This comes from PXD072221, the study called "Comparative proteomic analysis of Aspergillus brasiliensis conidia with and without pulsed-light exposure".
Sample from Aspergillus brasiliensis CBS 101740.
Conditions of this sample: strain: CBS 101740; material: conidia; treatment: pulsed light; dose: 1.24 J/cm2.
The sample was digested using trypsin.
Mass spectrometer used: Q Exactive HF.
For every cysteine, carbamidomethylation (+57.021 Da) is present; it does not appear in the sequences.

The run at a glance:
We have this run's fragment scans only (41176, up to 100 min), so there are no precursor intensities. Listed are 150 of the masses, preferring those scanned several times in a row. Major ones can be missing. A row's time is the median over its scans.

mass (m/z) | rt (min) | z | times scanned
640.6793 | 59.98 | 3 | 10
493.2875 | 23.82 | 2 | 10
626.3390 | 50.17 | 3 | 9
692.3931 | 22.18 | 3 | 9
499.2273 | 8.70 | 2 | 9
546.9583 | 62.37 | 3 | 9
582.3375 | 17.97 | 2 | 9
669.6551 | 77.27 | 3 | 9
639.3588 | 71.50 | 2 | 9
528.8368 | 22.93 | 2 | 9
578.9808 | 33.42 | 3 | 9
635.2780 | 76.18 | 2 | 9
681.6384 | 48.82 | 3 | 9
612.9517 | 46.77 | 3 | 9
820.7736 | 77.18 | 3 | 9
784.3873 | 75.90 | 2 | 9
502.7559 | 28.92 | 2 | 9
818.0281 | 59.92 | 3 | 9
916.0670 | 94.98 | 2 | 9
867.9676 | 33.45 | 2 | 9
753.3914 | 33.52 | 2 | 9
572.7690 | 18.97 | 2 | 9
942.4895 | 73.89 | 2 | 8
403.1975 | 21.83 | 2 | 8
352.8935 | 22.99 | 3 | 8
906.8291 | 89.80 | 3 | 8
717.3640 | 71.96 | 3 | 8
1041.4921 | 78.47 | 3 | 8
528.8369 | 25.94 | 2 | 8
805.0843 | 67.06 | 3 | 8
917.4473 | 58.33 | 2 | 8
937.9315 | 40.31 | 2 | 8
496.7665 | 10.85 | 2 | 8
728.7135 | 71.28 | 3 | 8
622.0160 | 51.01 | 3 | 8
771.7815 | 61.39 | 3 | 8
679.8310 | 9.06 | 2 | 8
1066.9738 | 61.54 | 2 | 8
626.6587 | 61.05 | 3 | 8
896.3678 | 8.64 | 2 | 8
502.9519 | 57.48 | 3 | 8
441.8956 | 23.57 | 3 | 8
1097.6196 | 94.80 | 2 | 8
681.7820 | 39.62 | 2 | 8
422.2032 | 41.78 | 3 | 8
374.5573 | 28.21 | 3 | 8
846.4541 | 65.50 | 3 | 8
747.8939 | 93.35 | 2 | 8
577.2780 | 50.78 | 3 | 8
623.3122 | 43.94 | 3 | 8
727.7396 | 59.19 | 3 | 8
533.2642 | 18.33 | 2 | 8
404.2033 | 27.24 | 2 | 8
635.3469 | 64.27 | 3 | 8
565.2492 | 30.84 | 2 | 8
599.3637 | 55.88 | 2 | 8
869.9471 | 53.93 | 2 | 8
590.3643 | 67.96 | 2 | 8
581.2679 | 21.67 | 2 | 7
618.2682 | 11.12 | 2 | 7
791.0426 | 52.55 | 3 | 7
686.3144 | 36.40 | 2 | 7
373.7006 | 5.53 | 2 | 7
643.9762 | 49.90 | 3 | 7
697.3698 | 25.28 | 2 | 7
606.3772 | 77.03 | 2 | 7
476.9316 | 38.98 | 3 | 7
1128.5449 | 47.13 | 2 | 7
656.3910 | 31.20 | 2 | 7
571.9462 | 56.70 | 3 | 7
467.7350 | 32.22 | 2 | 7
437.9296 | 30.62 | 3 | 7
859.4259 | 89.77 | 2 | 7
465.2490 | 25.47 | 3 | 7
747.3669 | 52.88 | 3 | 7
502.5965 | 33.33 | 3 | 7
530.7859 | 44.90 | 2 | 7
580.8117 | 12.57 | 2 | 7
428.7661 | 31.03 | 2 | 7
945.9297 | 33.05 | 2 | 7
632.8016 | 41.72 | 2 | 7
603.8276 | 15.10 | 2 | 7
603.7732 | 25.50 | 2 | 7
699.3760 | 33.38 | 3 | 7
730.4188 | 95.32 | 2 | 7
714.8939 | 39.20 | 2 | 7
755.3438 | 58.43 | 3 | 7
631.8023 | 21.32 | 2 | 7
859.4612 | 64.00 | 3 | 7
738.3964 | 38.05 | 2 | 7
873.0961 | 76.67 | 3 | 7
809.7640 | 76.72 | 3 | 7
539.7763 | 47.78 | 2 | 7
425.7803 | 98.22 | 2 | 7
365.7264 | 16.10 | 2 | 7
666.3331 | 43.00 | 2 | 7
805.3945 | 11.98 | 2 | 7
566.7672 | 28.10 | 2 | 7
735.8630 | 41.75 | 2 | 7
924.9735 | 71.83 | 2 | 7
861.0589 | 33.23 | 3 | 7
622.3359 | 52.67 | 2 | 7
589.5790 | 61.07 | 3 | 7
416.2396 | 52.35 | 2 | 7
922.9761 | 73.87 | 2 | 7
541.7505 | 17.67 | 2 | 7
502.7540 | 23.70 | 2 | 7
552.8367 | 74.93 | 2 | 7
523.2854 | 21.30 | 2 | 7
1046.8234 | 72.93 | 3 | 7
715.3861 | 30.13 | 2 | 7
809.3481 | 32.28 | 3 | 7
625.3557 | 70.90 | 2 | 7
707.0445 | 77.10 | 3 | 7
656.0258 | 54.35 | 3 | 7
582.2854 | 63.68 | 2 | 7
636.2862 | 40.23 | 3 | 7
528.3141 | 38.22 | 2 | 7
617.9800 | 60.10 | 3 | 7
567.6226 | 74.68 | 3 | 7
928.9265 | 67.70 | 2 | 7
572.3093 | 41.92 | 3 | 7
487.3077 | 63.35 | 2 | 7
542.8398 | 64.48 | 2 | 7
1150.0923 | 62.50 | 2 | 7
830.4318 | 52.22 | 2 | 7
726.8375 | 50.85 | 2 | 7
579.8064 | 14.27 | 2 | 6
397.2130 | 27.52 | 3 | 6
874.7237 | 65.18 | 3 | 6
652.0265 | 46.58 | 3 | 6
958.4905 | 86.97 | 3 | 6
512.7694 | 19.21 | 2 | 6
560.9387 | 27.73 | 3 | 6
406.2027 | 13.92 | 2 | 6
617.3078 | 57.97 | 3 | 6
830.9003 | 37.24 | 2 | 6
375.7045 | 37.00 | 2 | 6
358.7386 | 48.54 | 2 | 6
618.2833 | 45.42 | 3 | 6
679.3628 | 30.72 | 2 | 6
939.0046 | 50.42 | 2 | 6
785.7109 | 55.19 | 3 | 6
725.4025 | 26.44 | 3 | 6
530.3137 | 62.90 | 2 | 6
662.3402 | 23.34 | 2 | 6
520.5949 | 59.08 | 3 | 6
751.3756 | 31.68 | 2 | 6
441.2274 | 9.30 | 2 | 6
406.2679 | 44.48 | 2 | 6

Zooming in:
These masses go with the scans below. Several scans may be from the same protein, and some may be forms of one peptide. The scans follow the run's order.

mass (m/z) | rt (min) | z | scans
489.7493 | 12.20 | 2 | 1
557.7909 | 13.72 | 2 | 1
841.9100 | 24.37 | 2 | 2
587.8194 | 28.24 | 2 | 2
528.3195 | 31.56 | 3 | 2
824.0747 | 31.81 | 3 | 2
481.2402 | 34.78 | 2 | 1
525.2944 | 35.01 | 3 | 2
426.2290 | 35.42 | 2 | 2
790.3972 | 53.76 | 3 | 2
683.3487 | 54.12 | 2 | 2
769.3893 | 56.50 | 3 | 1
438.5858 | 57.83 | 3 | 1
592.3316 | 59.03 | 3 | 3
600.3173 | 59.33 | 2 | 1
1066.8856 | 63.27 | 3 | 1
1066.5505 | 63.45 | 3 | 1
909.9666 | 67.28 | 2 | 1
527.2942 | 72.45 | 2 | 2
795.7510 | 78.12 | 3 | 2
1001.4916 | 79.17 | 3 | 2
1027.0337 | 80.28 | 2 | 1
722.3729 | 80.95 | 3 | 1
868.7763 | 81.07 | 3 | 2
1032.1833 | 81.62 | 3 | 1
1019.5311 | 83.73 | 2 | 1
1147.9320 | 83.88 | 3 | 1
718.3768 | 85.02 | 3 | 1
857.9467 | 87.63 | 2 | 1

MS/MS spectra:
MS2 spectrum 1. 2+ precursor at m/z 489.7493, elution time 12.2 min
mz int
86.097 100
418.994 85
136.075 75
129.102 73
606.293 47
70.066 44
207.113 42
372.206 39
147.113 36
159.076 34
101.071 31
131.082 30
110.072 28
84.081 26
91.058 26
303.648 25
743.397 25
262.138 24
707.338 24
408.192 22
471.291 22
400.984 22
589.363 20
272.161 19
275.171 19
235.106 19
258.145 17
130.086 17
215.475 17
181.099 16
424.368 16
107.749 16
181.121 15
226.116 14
ID: SALTPTTCK
Match confidence: 0.99
Next best: none
Ion assignments: 70.066 [imm(P)], 84.081 [imm(K-NH3)], 86.097 [imm(L/I)], 129.102 [y1-H2O+], 130.086 [y1-NH3+], 131.082 [a2+], 147.113 [y1+], 159.076 [b2+], 272.161 [b3+], 303.648 [y5++], 408.192 [y3+], 606.293 [y5+], 707.338 [y6+]

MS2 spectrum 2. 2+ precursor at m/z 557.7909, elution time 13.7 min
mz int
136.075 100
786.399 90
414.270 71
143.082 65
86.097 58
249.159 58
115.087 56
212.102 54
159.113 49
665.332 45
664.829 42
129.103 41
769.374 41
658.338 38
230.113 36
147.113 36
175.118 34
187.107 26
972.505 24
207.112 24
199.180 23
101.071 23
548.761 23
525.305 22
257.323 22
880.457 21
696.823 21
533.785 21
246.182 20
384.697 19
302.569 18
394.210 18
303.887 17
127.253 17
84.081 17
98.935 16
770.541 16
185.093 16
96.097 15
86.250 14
ID: AASVQDEPAVK
Match confidence: 0.99
Next best: none
Ion assignments: 84.081 [imm(K-NH3)], 101.071 [imm(Q)], 115.087 [a2+], 129.103 [y1-H2O+], 143.082 [b2+], 147.113 [y1+], 159.113 [internal SV-CO], 187.107 [internal SV], 212.102 [b3-H2O+], 230.113 [b3+], 246.182 [y2+], 384.697 [y7-H2O++], 414.270 [y4+], 525.305 [y5-H2O+], 658.338 [y6+], 769.374 [y7-NH3+], 786.399 [y7+], 972.505 [y9+]

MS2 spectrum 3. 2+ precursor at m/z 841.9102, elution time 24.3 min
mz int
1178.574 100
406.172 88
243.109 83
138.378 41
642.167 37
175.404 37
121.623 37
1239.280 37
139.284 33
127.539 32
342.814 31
ID: NQYVPGSGEGHALEPK
Match confidence: 0.60
Next best: none
Ion assignments: 243.109 [b2+], 406.172 [b3+], 1178.574 [y12+]

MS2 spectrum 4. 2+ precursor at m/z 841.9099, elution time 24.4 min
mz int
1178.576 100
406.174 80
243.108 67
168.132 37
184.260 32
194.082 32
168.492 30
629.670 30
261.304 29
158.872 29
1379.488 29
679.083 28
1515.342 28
ID: NQYVPGSGEGHALEPK
Match confidence: 0.60
Next best: none
Ion assignments: 243.108 [b2+], 406.174 [b3+], 1178.576 [y12+]

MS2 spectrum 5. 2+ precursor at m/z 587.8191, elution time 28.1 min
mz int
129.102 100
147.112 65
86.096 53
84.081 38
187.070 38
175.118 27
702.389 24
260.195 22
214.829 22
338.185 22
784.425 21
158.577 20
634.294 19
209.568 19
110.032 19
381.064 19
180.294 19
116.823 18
ID: no reliable match

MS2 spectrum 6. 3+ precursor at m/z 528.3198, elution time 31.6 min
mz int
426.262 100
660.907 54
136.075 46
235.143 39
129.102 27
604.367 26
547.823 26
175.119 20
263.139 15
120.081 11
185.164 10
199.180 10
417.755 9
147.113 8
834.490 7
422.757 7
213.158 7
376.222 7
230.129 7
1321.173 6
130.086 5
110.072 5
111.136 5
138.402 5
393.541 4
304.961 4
ID: YVLIKDPNRPVLR
Match confidence: 0.90
Next best: none
Ion assignments: 136.075 [imm(Y)], 175.119 [y1+], 185.164 [internal VL-CO], 213.158 [internal VL], 235.143 [a2+], 263.139 [b2+], 376.222 [b3+], 417.755 [y7-NH3++], 426.262 [y7++], 547.823 [y9++], 604.367 [y10++], 660.907 [y11++], 834.490 [y7-NH3+]

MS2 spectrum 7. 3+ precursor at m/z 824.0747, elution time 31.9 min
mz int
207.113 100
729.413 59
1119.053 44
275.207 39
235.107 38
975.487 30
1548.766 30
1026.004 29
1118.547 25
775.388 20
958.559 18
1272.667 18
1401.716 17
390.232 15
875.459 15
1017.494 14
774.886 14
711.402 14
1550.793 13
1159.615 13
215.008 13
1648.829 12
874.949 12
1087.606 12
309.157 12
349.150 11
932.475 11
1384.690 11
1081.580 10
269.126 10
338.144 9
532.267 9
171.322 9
ID: AYGQTSNTVFENAETKPLEDKK
Match confidence: 0.99
Next best: none
Ion assignments: 207.113 [a2+], 235.107 [b2+], 275.207 [y2+], 349.150 [internal YGQ], 390.232 [y3+], 711.402 [y6-H2O+], 729.413 [y6+], 774.886 [y13++], 775.388 [y13++ isotope], 874.949 [y15++], 958.559 [y8+], 975.487 [y17++], 1017.494 [y18-NH3++], 1026.004 [y18++], 1087.606 [y9+], 1118.547 [y20++], 1119.053 [y20++ isotope], 1272.667 [y11+], 1384.690 [y12-NH3+], 1401.716 [y12+], 1548.766 [y13+]

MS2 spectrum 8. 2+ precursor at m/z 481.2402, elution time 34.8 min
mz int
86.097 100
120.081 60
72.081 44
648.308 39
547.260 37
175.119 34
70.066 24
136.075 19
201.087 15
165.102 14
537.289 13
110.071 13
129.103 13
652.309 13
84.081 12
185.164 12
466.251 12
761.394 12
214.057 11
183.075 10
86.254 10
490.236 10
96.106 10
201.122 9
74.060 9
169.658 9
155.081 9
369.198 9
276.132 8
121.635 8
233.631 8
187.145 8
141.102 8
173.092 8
ID: EALTGWER
Match confidence: 0.99
Next best: none
Ion assignments: 74.060 [imm(T)], 86.097 [imm(L/I)], 173.092 [a2+], 175.119 [y1+], 183.075 [b2-H2O+], 201.087 [b2+], 490.236 [y3+], 547.260 [y4+], 648.308 [y5+], 761.394 [y6+]

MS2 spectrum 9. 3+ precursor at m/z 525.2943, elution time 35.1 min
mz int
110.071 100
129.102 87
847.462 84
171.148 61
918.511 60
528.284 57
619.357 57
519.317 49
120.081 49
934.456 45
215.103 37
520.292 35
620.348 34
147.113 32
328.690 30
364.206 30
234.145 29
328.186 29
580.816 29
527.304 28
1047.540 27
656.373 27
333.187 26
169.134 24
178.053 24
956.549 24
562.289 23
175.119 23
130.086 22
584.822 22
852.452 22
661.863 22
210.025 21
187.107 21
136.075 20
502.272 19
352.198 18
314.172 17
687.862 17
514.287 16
ID: RLYSVLDAHLATSK
Match confidence: 0.99
Next best: none
Ion assignments: 110.071 [imm(H)], 129.102 [y1-H2O+], 130.086 [y1-NH3+], 136.075 [imm(Y)], 147.113 [y1+], 187.107 [internal SV], 234.145 [y2+], 328.186 [internal VLD], 328.690 [y6++], 364.206 [y7++], 502.272 [b4-H2O+], 519.317 [y5+], 520.292 [b4+], 528.284 [b9++], 584.822 [b10++], 619.357 [b5+], 620.348 [b11++], 656.373 [y6+], 661.863 [b12-H2O++], 847.462 [b7+], 918.511 [b8+]

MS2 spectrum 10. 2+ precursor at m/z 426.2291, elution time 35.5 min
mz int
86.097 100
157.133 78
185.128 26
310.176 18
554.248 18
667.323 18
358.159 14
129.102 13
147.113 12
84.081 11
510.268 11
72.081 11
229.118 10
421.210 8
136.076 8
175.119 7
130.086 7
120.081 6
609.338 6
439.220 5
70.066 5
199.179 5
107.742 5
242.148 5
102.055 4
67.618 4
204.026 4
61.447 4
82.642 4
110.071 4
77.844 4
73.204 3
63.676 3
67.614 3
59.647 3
ID: ALLDEYK
Match confidence: 0.99
Next best: none
Ion assignments: 84.081 [imm(K-NH3)], 86.097 [imm(L/I)], 102.055 [imm(E)], 129.102 [y1-H2O+], 130.086 [y1-NH3+], 136.076 [imm(Y)], 147.113 [y1+], 157.133 [a2+], 185.128 [b2+], 229.118 [internal LD], 310.176 [y2+], 358.159 [internal LDE], 421.210 [y3-H2O+], 439.220 [y3+], 554.248 [y4+], 667.323 [y5+]

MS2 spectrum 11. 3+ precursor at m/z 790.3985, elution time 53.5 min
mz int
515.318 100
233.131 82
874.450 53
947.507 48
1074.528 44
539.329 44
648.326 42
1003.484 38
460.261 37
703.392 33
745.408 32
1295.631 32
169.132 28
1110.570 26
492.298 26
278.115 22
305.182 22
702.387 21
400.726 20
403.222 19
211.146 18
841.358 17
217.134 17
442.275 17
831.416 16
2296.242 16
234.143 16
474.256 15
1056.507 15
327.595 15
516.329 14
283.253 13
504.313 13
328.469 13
ID: VALAHPNPFYNAAEETEPLASK
Match confidence: 0.99
Next best: none
Ion assignments: 211.146 [internal PL], 234.143 [y2+], 278.115 [internal YN], 305.182 [y3+], 400.726 [b8++], 474.256 [b9++], 492.298 [b5+], 515.318 [y5+], 648.326 [b12++], 703.392 [b7+], 745.408 [y7+], 874.450 [y8+], 947.507 [b9+], 1003.484 [y9+], 1056.507 [y10-H2O+], 1074.528 [y10+], 1110.570 [b10+], 1295.631 [b12+]

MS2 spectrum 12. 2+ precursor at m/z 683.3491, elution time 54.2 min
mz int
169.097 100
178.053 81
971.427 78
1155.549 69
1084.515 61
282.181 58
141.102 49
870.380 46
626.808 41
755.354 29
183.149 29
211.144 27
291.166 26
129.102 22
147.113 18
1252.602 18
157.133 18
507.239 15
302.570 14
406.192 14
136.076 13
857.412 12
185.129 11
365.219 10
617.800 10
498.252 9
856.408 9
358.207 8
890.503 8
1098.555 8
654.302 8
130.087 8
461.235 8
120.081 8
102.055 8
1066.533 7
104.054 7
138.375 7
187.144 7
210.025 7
ID: IPALTDTFTDGSK
Match confidence: 0.99
Next best: none
Ion assignments: 120.081 [imm(F)], 129.102 [y1-H2O+], 130.087 [y1-NH3+], 141.102 [internal PA-CO], 147.113 [y1+], 157.133 [internal AL-CO], 169.097 [internal PA], 183.149 [a2+], 185.129 [internal AL], 211.144 [b2+], 282.181 [b3+], 291.166 [y3+], 406.192 [y4+], 498.252 [internal PALTD], 507.239 [y5+], 617.800 [y12-H2O++], 626.808 [y12++], 654.302 [y6+], 755.354 [y7+], 870.380 [y8+], 971.427 [y9+], 1084.515 [y10+], 1155.549 [y11+], 1252.602 [y12+]

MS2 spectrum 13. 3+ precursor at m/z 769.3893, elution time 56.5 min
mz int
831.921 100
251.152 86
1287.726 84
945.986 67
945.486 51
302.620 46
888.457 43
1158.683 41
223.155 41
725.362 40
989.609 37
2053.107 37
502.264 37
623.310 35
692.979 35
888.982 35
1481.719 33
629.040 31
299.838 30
ID: ASQENLNVTFSLVRDETPER picked at isotope +1
Match confidence: 0.90
Next best: none
Ion assignments: 502.264 [y4+], 725.362 [y12++], 831.921 [y14++], 888.457 [y15++], 945.486 [y16++], 945.986 [y16++ isotope]

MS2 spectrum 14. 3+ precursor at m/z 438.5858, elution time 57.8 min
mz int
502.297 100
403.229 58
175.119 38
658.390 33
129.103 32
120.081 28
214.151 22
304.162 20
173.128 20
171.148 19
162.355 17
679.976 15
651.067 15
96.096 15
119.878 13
ID: ISALEAAGVVVER
Match confidence: 0.90
Next best: none
Ion assignments: 173.128 [a2+], 175.119 [y1+], 304.162 [y2+], 403.229 [y3+], 502.297 [y4+], 658.390 [y6+]

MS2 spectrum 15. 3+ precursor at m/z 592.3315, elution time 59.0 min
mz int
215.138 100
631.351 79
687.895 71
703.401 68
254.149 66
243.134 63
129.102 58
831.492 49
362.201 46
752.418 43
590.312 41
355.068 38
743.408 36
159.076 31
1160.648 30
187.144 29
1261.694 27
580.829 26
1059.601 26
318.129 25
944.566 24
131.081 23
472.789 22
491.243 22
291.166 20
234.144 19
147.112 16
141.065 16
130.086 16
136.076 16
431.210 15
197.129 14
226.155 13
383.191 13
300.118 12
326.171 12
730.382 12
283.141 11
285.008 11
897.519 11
ID: GTIEITTDLKLVEAGSK
Match confidence: 0.99
Next best: none
Ion assignments: 129.102 [y1-H2O+], 130.086 [y1-NH3+], 131.081 [a2+], 141.065 [b2-H2O+], 147.112 [y1+], 159.076 [b2+], 187.144 [internal TI-CO], 197.129 [internal TI-H2O], 215.138 [internal TI], 234.144 [y2+], 243.134 [internal IE], 254.149 [b3-H2O+], 291.166 [y3+], 300.118 [internal TTD-H2O], 318.129 [internal TTD], 362.201 [y4+], 383.191 [b4-H2O+], 431.210 [internal ITTD], 472.789 [y9++], 491.243 [y5+], 580.829 [y11++], 590.312 [y6+], 631.351 [y12++], 687.895 [y13++], 703.401 [y7+], 743.408 [y14-H2O++], 752.418 [y14++], 831.492 [y8+], 944.566 [y9+], 1059.601 [y10+], 1160.648 [y11+], 1261.694 [y12+]

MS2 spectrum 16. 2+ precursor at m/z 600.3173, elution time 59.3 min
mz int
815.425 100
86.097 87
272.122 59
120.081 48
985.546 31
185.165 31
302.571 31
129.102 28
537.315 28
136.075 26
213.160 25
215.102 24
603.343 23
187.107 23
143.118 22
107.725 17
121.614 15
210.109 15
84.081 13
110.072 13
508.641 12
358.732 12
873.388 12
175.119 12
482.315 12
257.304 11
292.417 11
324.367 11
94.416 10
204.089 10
ID: DVGIPDSDIIR
Match confidence: 0.99
Next best: none
Ion assignments: 86.097 [imm(L/I)], 175.119 [y1+], 187.107 [a2+], 215.102 [b2+], 272.122 [b3+], 603.343 [y5+], 815.425 [y7+], 985.546 [y9+]

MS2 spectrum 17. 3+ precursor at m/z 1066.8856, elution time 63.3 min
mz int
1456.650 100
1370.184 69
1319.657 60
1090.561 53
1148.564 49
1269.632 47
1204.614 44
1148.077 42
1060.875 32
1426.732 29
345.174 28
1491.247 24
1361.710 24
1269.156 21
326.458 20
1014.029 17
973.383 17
ID: ITELGFTREEAM[Oxidation]RALDAANGDLDGAIGFLI picked at isotope +3
Match confidence: 0.60
Next best: none
Ion assignments: 1090.561 [y11+], 1204.614 [y12+], 1370.184 [y26++], 1426.732 [y27++], 1491.247 [y28++]

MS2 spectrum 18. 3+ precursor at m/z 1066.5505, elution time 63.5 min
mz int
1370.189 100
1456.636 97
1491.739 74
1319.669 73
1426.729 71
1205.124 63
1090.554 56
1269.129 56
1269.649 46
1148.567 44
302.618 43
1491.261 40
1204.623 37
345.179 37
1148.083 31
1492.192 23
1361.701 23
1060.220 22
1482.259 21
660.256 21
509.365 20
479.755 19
ID: ITELGFTREEAM[Oxidation]RALDAANGDLDGAIGFLI picked at isotope +2
Match confidence: 0.60
Next best: none
Ion assignments: 1204.623 [y12+], 1370.189 [y26++], 1426.729 [y27++], 1482.259 [y28-H2O++], 1491.261 [y28++]

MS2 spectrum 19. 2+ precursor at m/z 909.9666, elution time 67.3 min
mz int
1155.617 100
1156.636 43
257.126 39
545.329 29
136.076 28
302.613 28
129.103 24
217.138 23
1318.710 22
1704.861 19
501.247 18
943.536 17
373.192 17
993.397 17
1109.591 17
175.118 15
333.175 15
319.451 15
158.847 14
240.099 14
ID: MLQQYPDADIVVLGEK
Match confidence: 0.90
Next best: none
Ion assignments: 129.103 [y1-H2O+], 136.076 [imm(Y)], 217.138 [a2+], 333.175 [y3+], 373.192 [b3+], 501.247 [b4+], 545.329 [y5+], 943.536 [y9+], 1155.617 [y11+], 1318.710 [y12+]

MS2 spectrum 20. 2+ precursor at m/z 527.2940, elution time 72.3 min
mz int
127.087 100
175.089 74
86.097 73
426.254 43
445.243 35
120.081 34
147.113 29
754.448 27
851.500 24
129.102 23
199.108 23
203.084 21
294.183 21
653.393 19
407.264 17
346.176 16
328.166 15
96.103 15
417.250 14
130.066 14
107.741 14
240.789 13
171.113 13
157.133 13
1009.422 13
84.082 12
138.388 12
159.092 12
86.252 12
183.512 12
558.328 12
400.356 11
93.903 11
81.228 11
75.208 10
ID: AMPTFVLFK
Match confidence: 0.99
Next best: none
Ion assignments: 84.082 [imm(K-NH3)], 86.097 [imm(L/I)], 120.081 [imm(F)], 129.102 [y1-H2O+], 147.113 [y1+], 171.113 [internal PT-CO], 175.089 [a2+], 199.108 [internal PT], 203.084 [b2+], 294.183 [y2+], 328.166 [internal PTF-H2O], 346.176 [internal PTF], 407.264 [y3+], 417.250 [y7-H2O++], 426.254 [y7++], 445.243 [internal PTFV], 558.328 [internal PTFVL], 754.448 [y6+], 851.500 [y7+]

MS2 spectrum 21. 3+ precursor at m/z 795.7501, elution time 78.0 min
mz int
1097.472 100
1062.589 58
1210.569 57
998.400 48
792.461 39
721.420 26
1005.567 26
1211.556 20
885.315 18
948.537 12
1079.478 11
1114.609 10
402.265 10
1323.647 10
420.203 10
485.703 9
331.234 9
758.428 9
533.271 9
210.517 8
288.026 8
ID: no confident match

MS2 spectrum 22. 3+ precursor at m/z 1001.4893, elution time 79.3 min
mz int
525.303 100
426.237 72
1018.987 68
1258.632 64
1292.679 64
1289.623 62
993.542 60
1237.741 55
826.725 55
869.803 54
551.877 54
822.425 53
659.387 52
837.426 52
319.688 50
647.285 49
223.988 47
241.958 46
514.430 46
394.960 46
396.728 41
ID: not identified

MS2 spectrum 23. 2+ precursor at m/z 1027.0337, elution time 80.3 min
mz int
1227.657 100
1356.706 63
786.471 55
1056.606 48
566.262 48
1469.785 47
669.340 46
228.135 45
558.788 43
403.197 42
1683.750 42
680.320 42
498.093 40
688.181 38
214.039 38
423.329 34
ID: ATFTYLEGNAQAALLDLNK
Match confidence: 0.90
Next best: none
Ion assignments: 228.135 [internal LN], 403.197 [b4-H2O+], 566.262 [b5-H2O+], 786.471 [y7+], 1056.606 [y10+], 1227.657 [y12+], 1356.706 [y13+], 1469.785 [y14+]

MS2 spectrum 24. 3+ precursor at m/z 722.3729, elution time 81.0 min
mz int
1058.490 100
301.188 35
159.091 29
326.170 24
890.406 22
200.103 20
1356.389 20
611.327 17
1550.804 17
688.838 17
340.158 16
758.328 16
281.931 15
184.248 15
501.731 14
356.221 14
ID: AGAIAPLDVWIPAGNTGMEPGK
Match confidence: 0.60
Next best: none
Ion assignments: 159.091 [imm(W)], 200.103 [b3+], 301.188 [y3+], 326.170 [internal PLD], 890.406 [y9+], 1058.490 [y11+]

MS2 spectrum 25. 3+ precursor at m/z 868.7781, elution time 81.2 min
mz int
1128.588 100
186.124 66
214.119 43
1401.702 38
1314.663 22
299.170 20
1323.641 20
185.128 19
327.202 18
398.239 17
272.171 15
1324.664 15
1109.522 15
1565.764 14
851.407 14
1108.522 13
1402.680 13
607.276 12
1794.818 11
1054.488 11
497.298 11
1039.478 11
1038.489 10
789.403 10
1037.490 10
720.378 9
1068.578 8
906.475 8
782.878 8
ID: NVIAVALETEYSWPEIEELKDR
Match confidence: 0.90
Next best: none
Ion assignments: 185.128 [internal IA], 186.124 [a2+], 214.119 [b2+], 327.202 [b3+], 398.239 [b4+], 782.878 [y12++], 789.403 [y6+], 1128.588 [y9+], 1314.663 [y10+], 1401.702 [y11+]

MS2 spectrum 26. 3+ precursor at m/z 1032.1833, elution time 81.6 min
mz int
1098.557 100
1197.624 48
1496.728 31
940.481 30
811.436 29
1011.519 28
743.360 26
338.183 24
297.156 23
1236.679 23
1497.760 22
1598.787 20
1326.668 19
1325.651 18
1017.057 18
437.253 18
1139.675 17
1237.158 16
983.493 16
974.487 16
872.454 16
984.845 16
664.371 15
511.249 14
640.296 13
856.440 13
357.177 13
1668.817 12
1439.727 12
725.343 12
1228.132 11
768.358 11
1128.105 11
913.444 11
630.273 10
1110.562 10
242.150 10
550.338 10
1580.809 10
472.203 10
ID: unidentified
Several fragments fit a peptide of similar m/z: ADIQDSLLGGSAPAQATGNQVSAEFNLVYR, 3+, precursor 1031.52. Ions: 338.183 [y2+], 437.253 [y3+], 550.338 [y4+], 630.273 [b6+], 743.360 [b7+], 856.440 [b8+], 1011.519 [y8+], 1098.557 [y9+], 1197.624 [y10+], 1439.727 [y12+]

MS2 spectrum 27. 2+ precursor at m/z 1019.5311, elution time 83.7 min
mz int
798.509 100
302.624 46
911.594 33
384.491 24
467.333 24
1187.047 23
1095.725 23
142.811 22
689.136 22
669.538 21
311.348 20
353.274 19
ID: ESSEM[Oxidation]FSQALLPSLLQLK picked at isotope +1
Match confidence: 0.60
Next best: none
Ion assignments: 798.509 [y7+], 911.594 [y8+], 1095.725 [y10+]

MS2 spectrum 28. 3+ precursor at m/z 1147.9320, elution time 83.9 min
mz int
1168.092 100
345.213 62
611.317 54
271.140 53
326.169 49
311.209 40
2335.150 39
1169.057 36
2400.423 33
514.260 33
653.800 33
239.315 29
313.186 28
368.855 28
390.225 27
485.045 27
ID: AGAIAPLDVWIPAGNTGMEPGKTSFFQALGVPTK
Match confidence: 0.60
Next best: none
Ion assignments: 313.186 [b4+], 326.169 [internal PLD], 345.213 [y3+], 611.317 [internal PLDVW], 1168.092 [b24++], 2335.150 [b24+]

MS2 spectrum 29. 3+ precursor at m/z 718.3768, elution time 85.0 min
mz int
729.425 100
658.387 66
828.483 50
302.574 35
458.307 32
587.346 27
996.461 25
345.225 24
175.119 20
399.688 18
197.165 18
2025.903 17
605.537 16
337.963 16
ID: FYKIDVDDLSEVAAELGIR
Match confidence: 0.90
Next best: none
Ion assignments: 175.119 [y1+], 345.225 [y3+], 458.307 [y4+], 587.346 [y5+], 658.387 [y6+], 729.425 [y7+], 828.483 [y8+], 996.461 [b8+]

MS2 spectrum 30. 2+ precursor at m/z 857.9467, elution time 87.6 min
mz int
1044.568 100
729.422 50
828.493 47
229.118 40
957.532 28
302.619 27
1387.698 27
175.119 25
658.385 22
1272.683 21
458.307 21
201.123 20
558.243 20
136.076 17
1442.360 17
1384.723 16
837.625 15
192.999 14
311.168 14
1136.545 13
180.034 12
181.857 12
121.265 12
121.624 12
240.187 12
Compared with scan 29, the neutral mass is about 438.23 Da lighter. Shared peaks include that scan's y1+, y4+, y6+, y7+ and y8+. Shifted by that mass: scan 29's b8+ to 558.243 (b5+ here).
ID: IDVDDLSEVAAELGIR
Match confidence: 0.99
Next best: none
Ion assignments: 175.119 [y1+], 201.123 [a2+], 229.118 [b2+], 458.307 [y4+], 558.243 [b5+], 658.385 [y6+], 729.422 [y7+], 828.493 [y8+], 957.532 [y9+], 1044.568 [y10+], 1272.683 [y12+], 1387.698 [y13+]

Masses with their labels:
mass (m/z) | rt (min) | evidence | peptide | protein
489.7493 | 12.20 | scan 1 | SALTPTTCK | Saccharopine dehydrogenase [NAD(+), L-lysine-forming] (A0A1L9UWK4)
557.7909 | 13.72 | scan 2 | AASVQDEPAVK | Uncharacterized protein (A0A1L9U8C5)
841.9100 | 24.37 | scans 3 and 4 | NQYVPGSGEGHALEPK (uncertain) | Uncharacterized protein (A0A1L9UGI8), if the peptide is right
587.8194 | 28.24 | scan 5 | no label | -
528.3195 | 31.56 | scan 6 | YVLIKDPNRPVLR | Eukaryotic translation initiation factor 3 subunit D (A0A1L9UB42)
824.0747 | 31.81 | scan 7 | AYGQTSNTVFENAETKPLEDKK | ATP synthase subunit gamma (A0A1L9UTK2)
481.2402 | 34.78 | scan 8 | EALTGWER | J domain-containing protein (A0A1L9UAE6)
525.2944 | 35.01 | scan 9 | RLYSVLDAHLATSK | Glutathione S-transferase (A0A1L9UWS4)
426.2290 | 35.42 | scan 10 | ALLDEYK | 60S acidic ribosomal protein P0 (A0A1L9UU18)
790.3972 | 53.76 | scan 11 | VALAHPNPFYNAAEETEPLASK | Eukaryotic translation initiation factor 3 subunit D (A0A1L9UB42)
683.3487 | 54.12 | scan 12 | IPALTDTFTDGSK | Glutathione S-transferase (A0A1L9UWS4)
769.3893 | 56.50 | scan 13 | ASQENLNVTFSLVRDETPER picked at isotope +1 | DM2 domain-containing protein (A0A1L9UG55)
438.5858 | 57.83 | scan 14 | ISALEAAGVVVER | Succinate--CoA ligase [ADP-forming] subunit alpha, mitochondrial (A0A1L9UAY3)
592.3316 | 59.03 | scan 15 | GTIEITTDLKLVEAGSK | 60S acidic ribosomal protein P0 (A0A1L9UU18)
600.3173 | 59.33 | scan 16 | DVGIPDSDIIR | Saccharopine dehydrogenase [NAD(+), L-lysine-forming] (A0A1L9UWK4)
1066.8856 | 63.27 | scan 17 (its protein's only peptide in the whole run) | ITELGFTREEAM[Oxidation]RALDAANGDLDGAIGFLI picked at isotope +3 (uncertain) | DNA damage-inducible protein 1 (A0A1L9UL12), if the peptide is right (rests on one peptide)
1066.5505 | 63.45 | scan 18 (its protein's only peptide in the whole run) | ITELGFTREEAM[Oxidation]RALDAANGDLDGAIGFLI picked at isotope +2 (uncertain) | DNA damage-inducible protein 1 (A0A1L9UL12), if the peptide is right (rests on one peptide)
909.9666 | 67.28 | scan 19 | MLQQYPDADIVVLGEK | ATP synthase subunit gamma (A0A1L9UTK2)
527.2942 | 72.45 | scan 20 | AMPTFVLFK | Thioredoxin (A0A1L9UTU1)
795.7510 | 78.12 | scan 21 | no label | -
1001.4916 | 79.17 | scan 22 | no label | -
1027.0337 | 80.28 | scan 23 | ATFTYLEGNAQAALLDLNK | Uncharacterized protein (A0A1L9U8C5)
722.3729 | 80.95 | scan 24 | AGAIAPLDVWIPAGNTGMEPGK (uncertain) | 60S acidic ribosomal protein P0 (A0A1L9UU18), if the peptide is right
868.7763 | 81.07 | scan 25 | NVIAVALETEYSWPEIEELKDR | 60S acidic ribosomal protein P0 (A0A1L9UU18)
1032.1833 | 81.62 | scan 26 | no label | -
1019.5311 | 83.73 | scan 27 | ESSEM[Oxidation]FSQALLPSLLQLK picked at isotope +1 (uncertain) | Saccharopine dehydrogenase [NAD(+), L-lysine-forming] (A0A1L9UWK4), if the peptide is right
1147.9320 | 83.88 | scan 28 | AGAIAPLDVWIPAGNTGMEPGKTSFFQALGVPTK (uncertain) | 60S acidic ribosomal protein P0 (A0A1L9UU18), if the peptide is right
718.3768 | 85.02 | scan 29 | FYKIDVDDLSEVAAELGIR | Thioredoxin (A0A1L9UTU1)
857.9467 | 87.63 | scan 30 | IDVDDLSEVAAELGIR | Thioredoxin (A0A1L9UTU1)

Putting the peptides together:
- Scans 1 and 16: 2 peptides of Saccharopine dehydrogenase [NAD(+), L-lysine-forming] (ASPBRDRAFT_51745, A0A1L9UWK4). These scans cover residues 19-27 and 215-225 of its 1033 residues. Scan 27 may belong here too.
- Scans 2 and 23: 2 peptides of Uncharacterized protein (ASPBRDRAFT_134507, A0A1L9U8C5). These scans cover residues 99-109 and 349-367 of its 629 residues.
- Scans 6 and 11: 2 peptides of Eukaryotic translation initiation factor 3 subunit D (ASPBRDRAFT_198517, A0A1L9UB42). These scans cover residues 360-381 and 547-559 of its 591 residues.
- Scans 7 and 19: 2 peptides of ATP synthase subunit gamma (ASPBRDRAFT_52976, A0A1L9UTK2). These scans cover residues 71-92 and 119-134 of its 297 residues.
- Scans 9 and 12: 2 peptides of Glutathione S-transferase (ASPBRDRAFT_38559, A0A1L9UWS4). These scans cover residues 56-68 and 145-158 of its 250 residues.
- Scans 10, 15 and 25: 3 peptides of 60S acidic ribosomal protein P0 (ASPBRDRAFT_120598, A0A1L9UU18). These scans cover residues 17-23, 148-164 and 245-266 of its 312 residues. Scans 24 and 28 may belong here too.
- Scans 20, 29 and 30: 3 peptides of Thioredoxin (ASPBRDRAFT_193834, A0A1L9UTU1). These scans cover residues 56-83 of its 108 residues.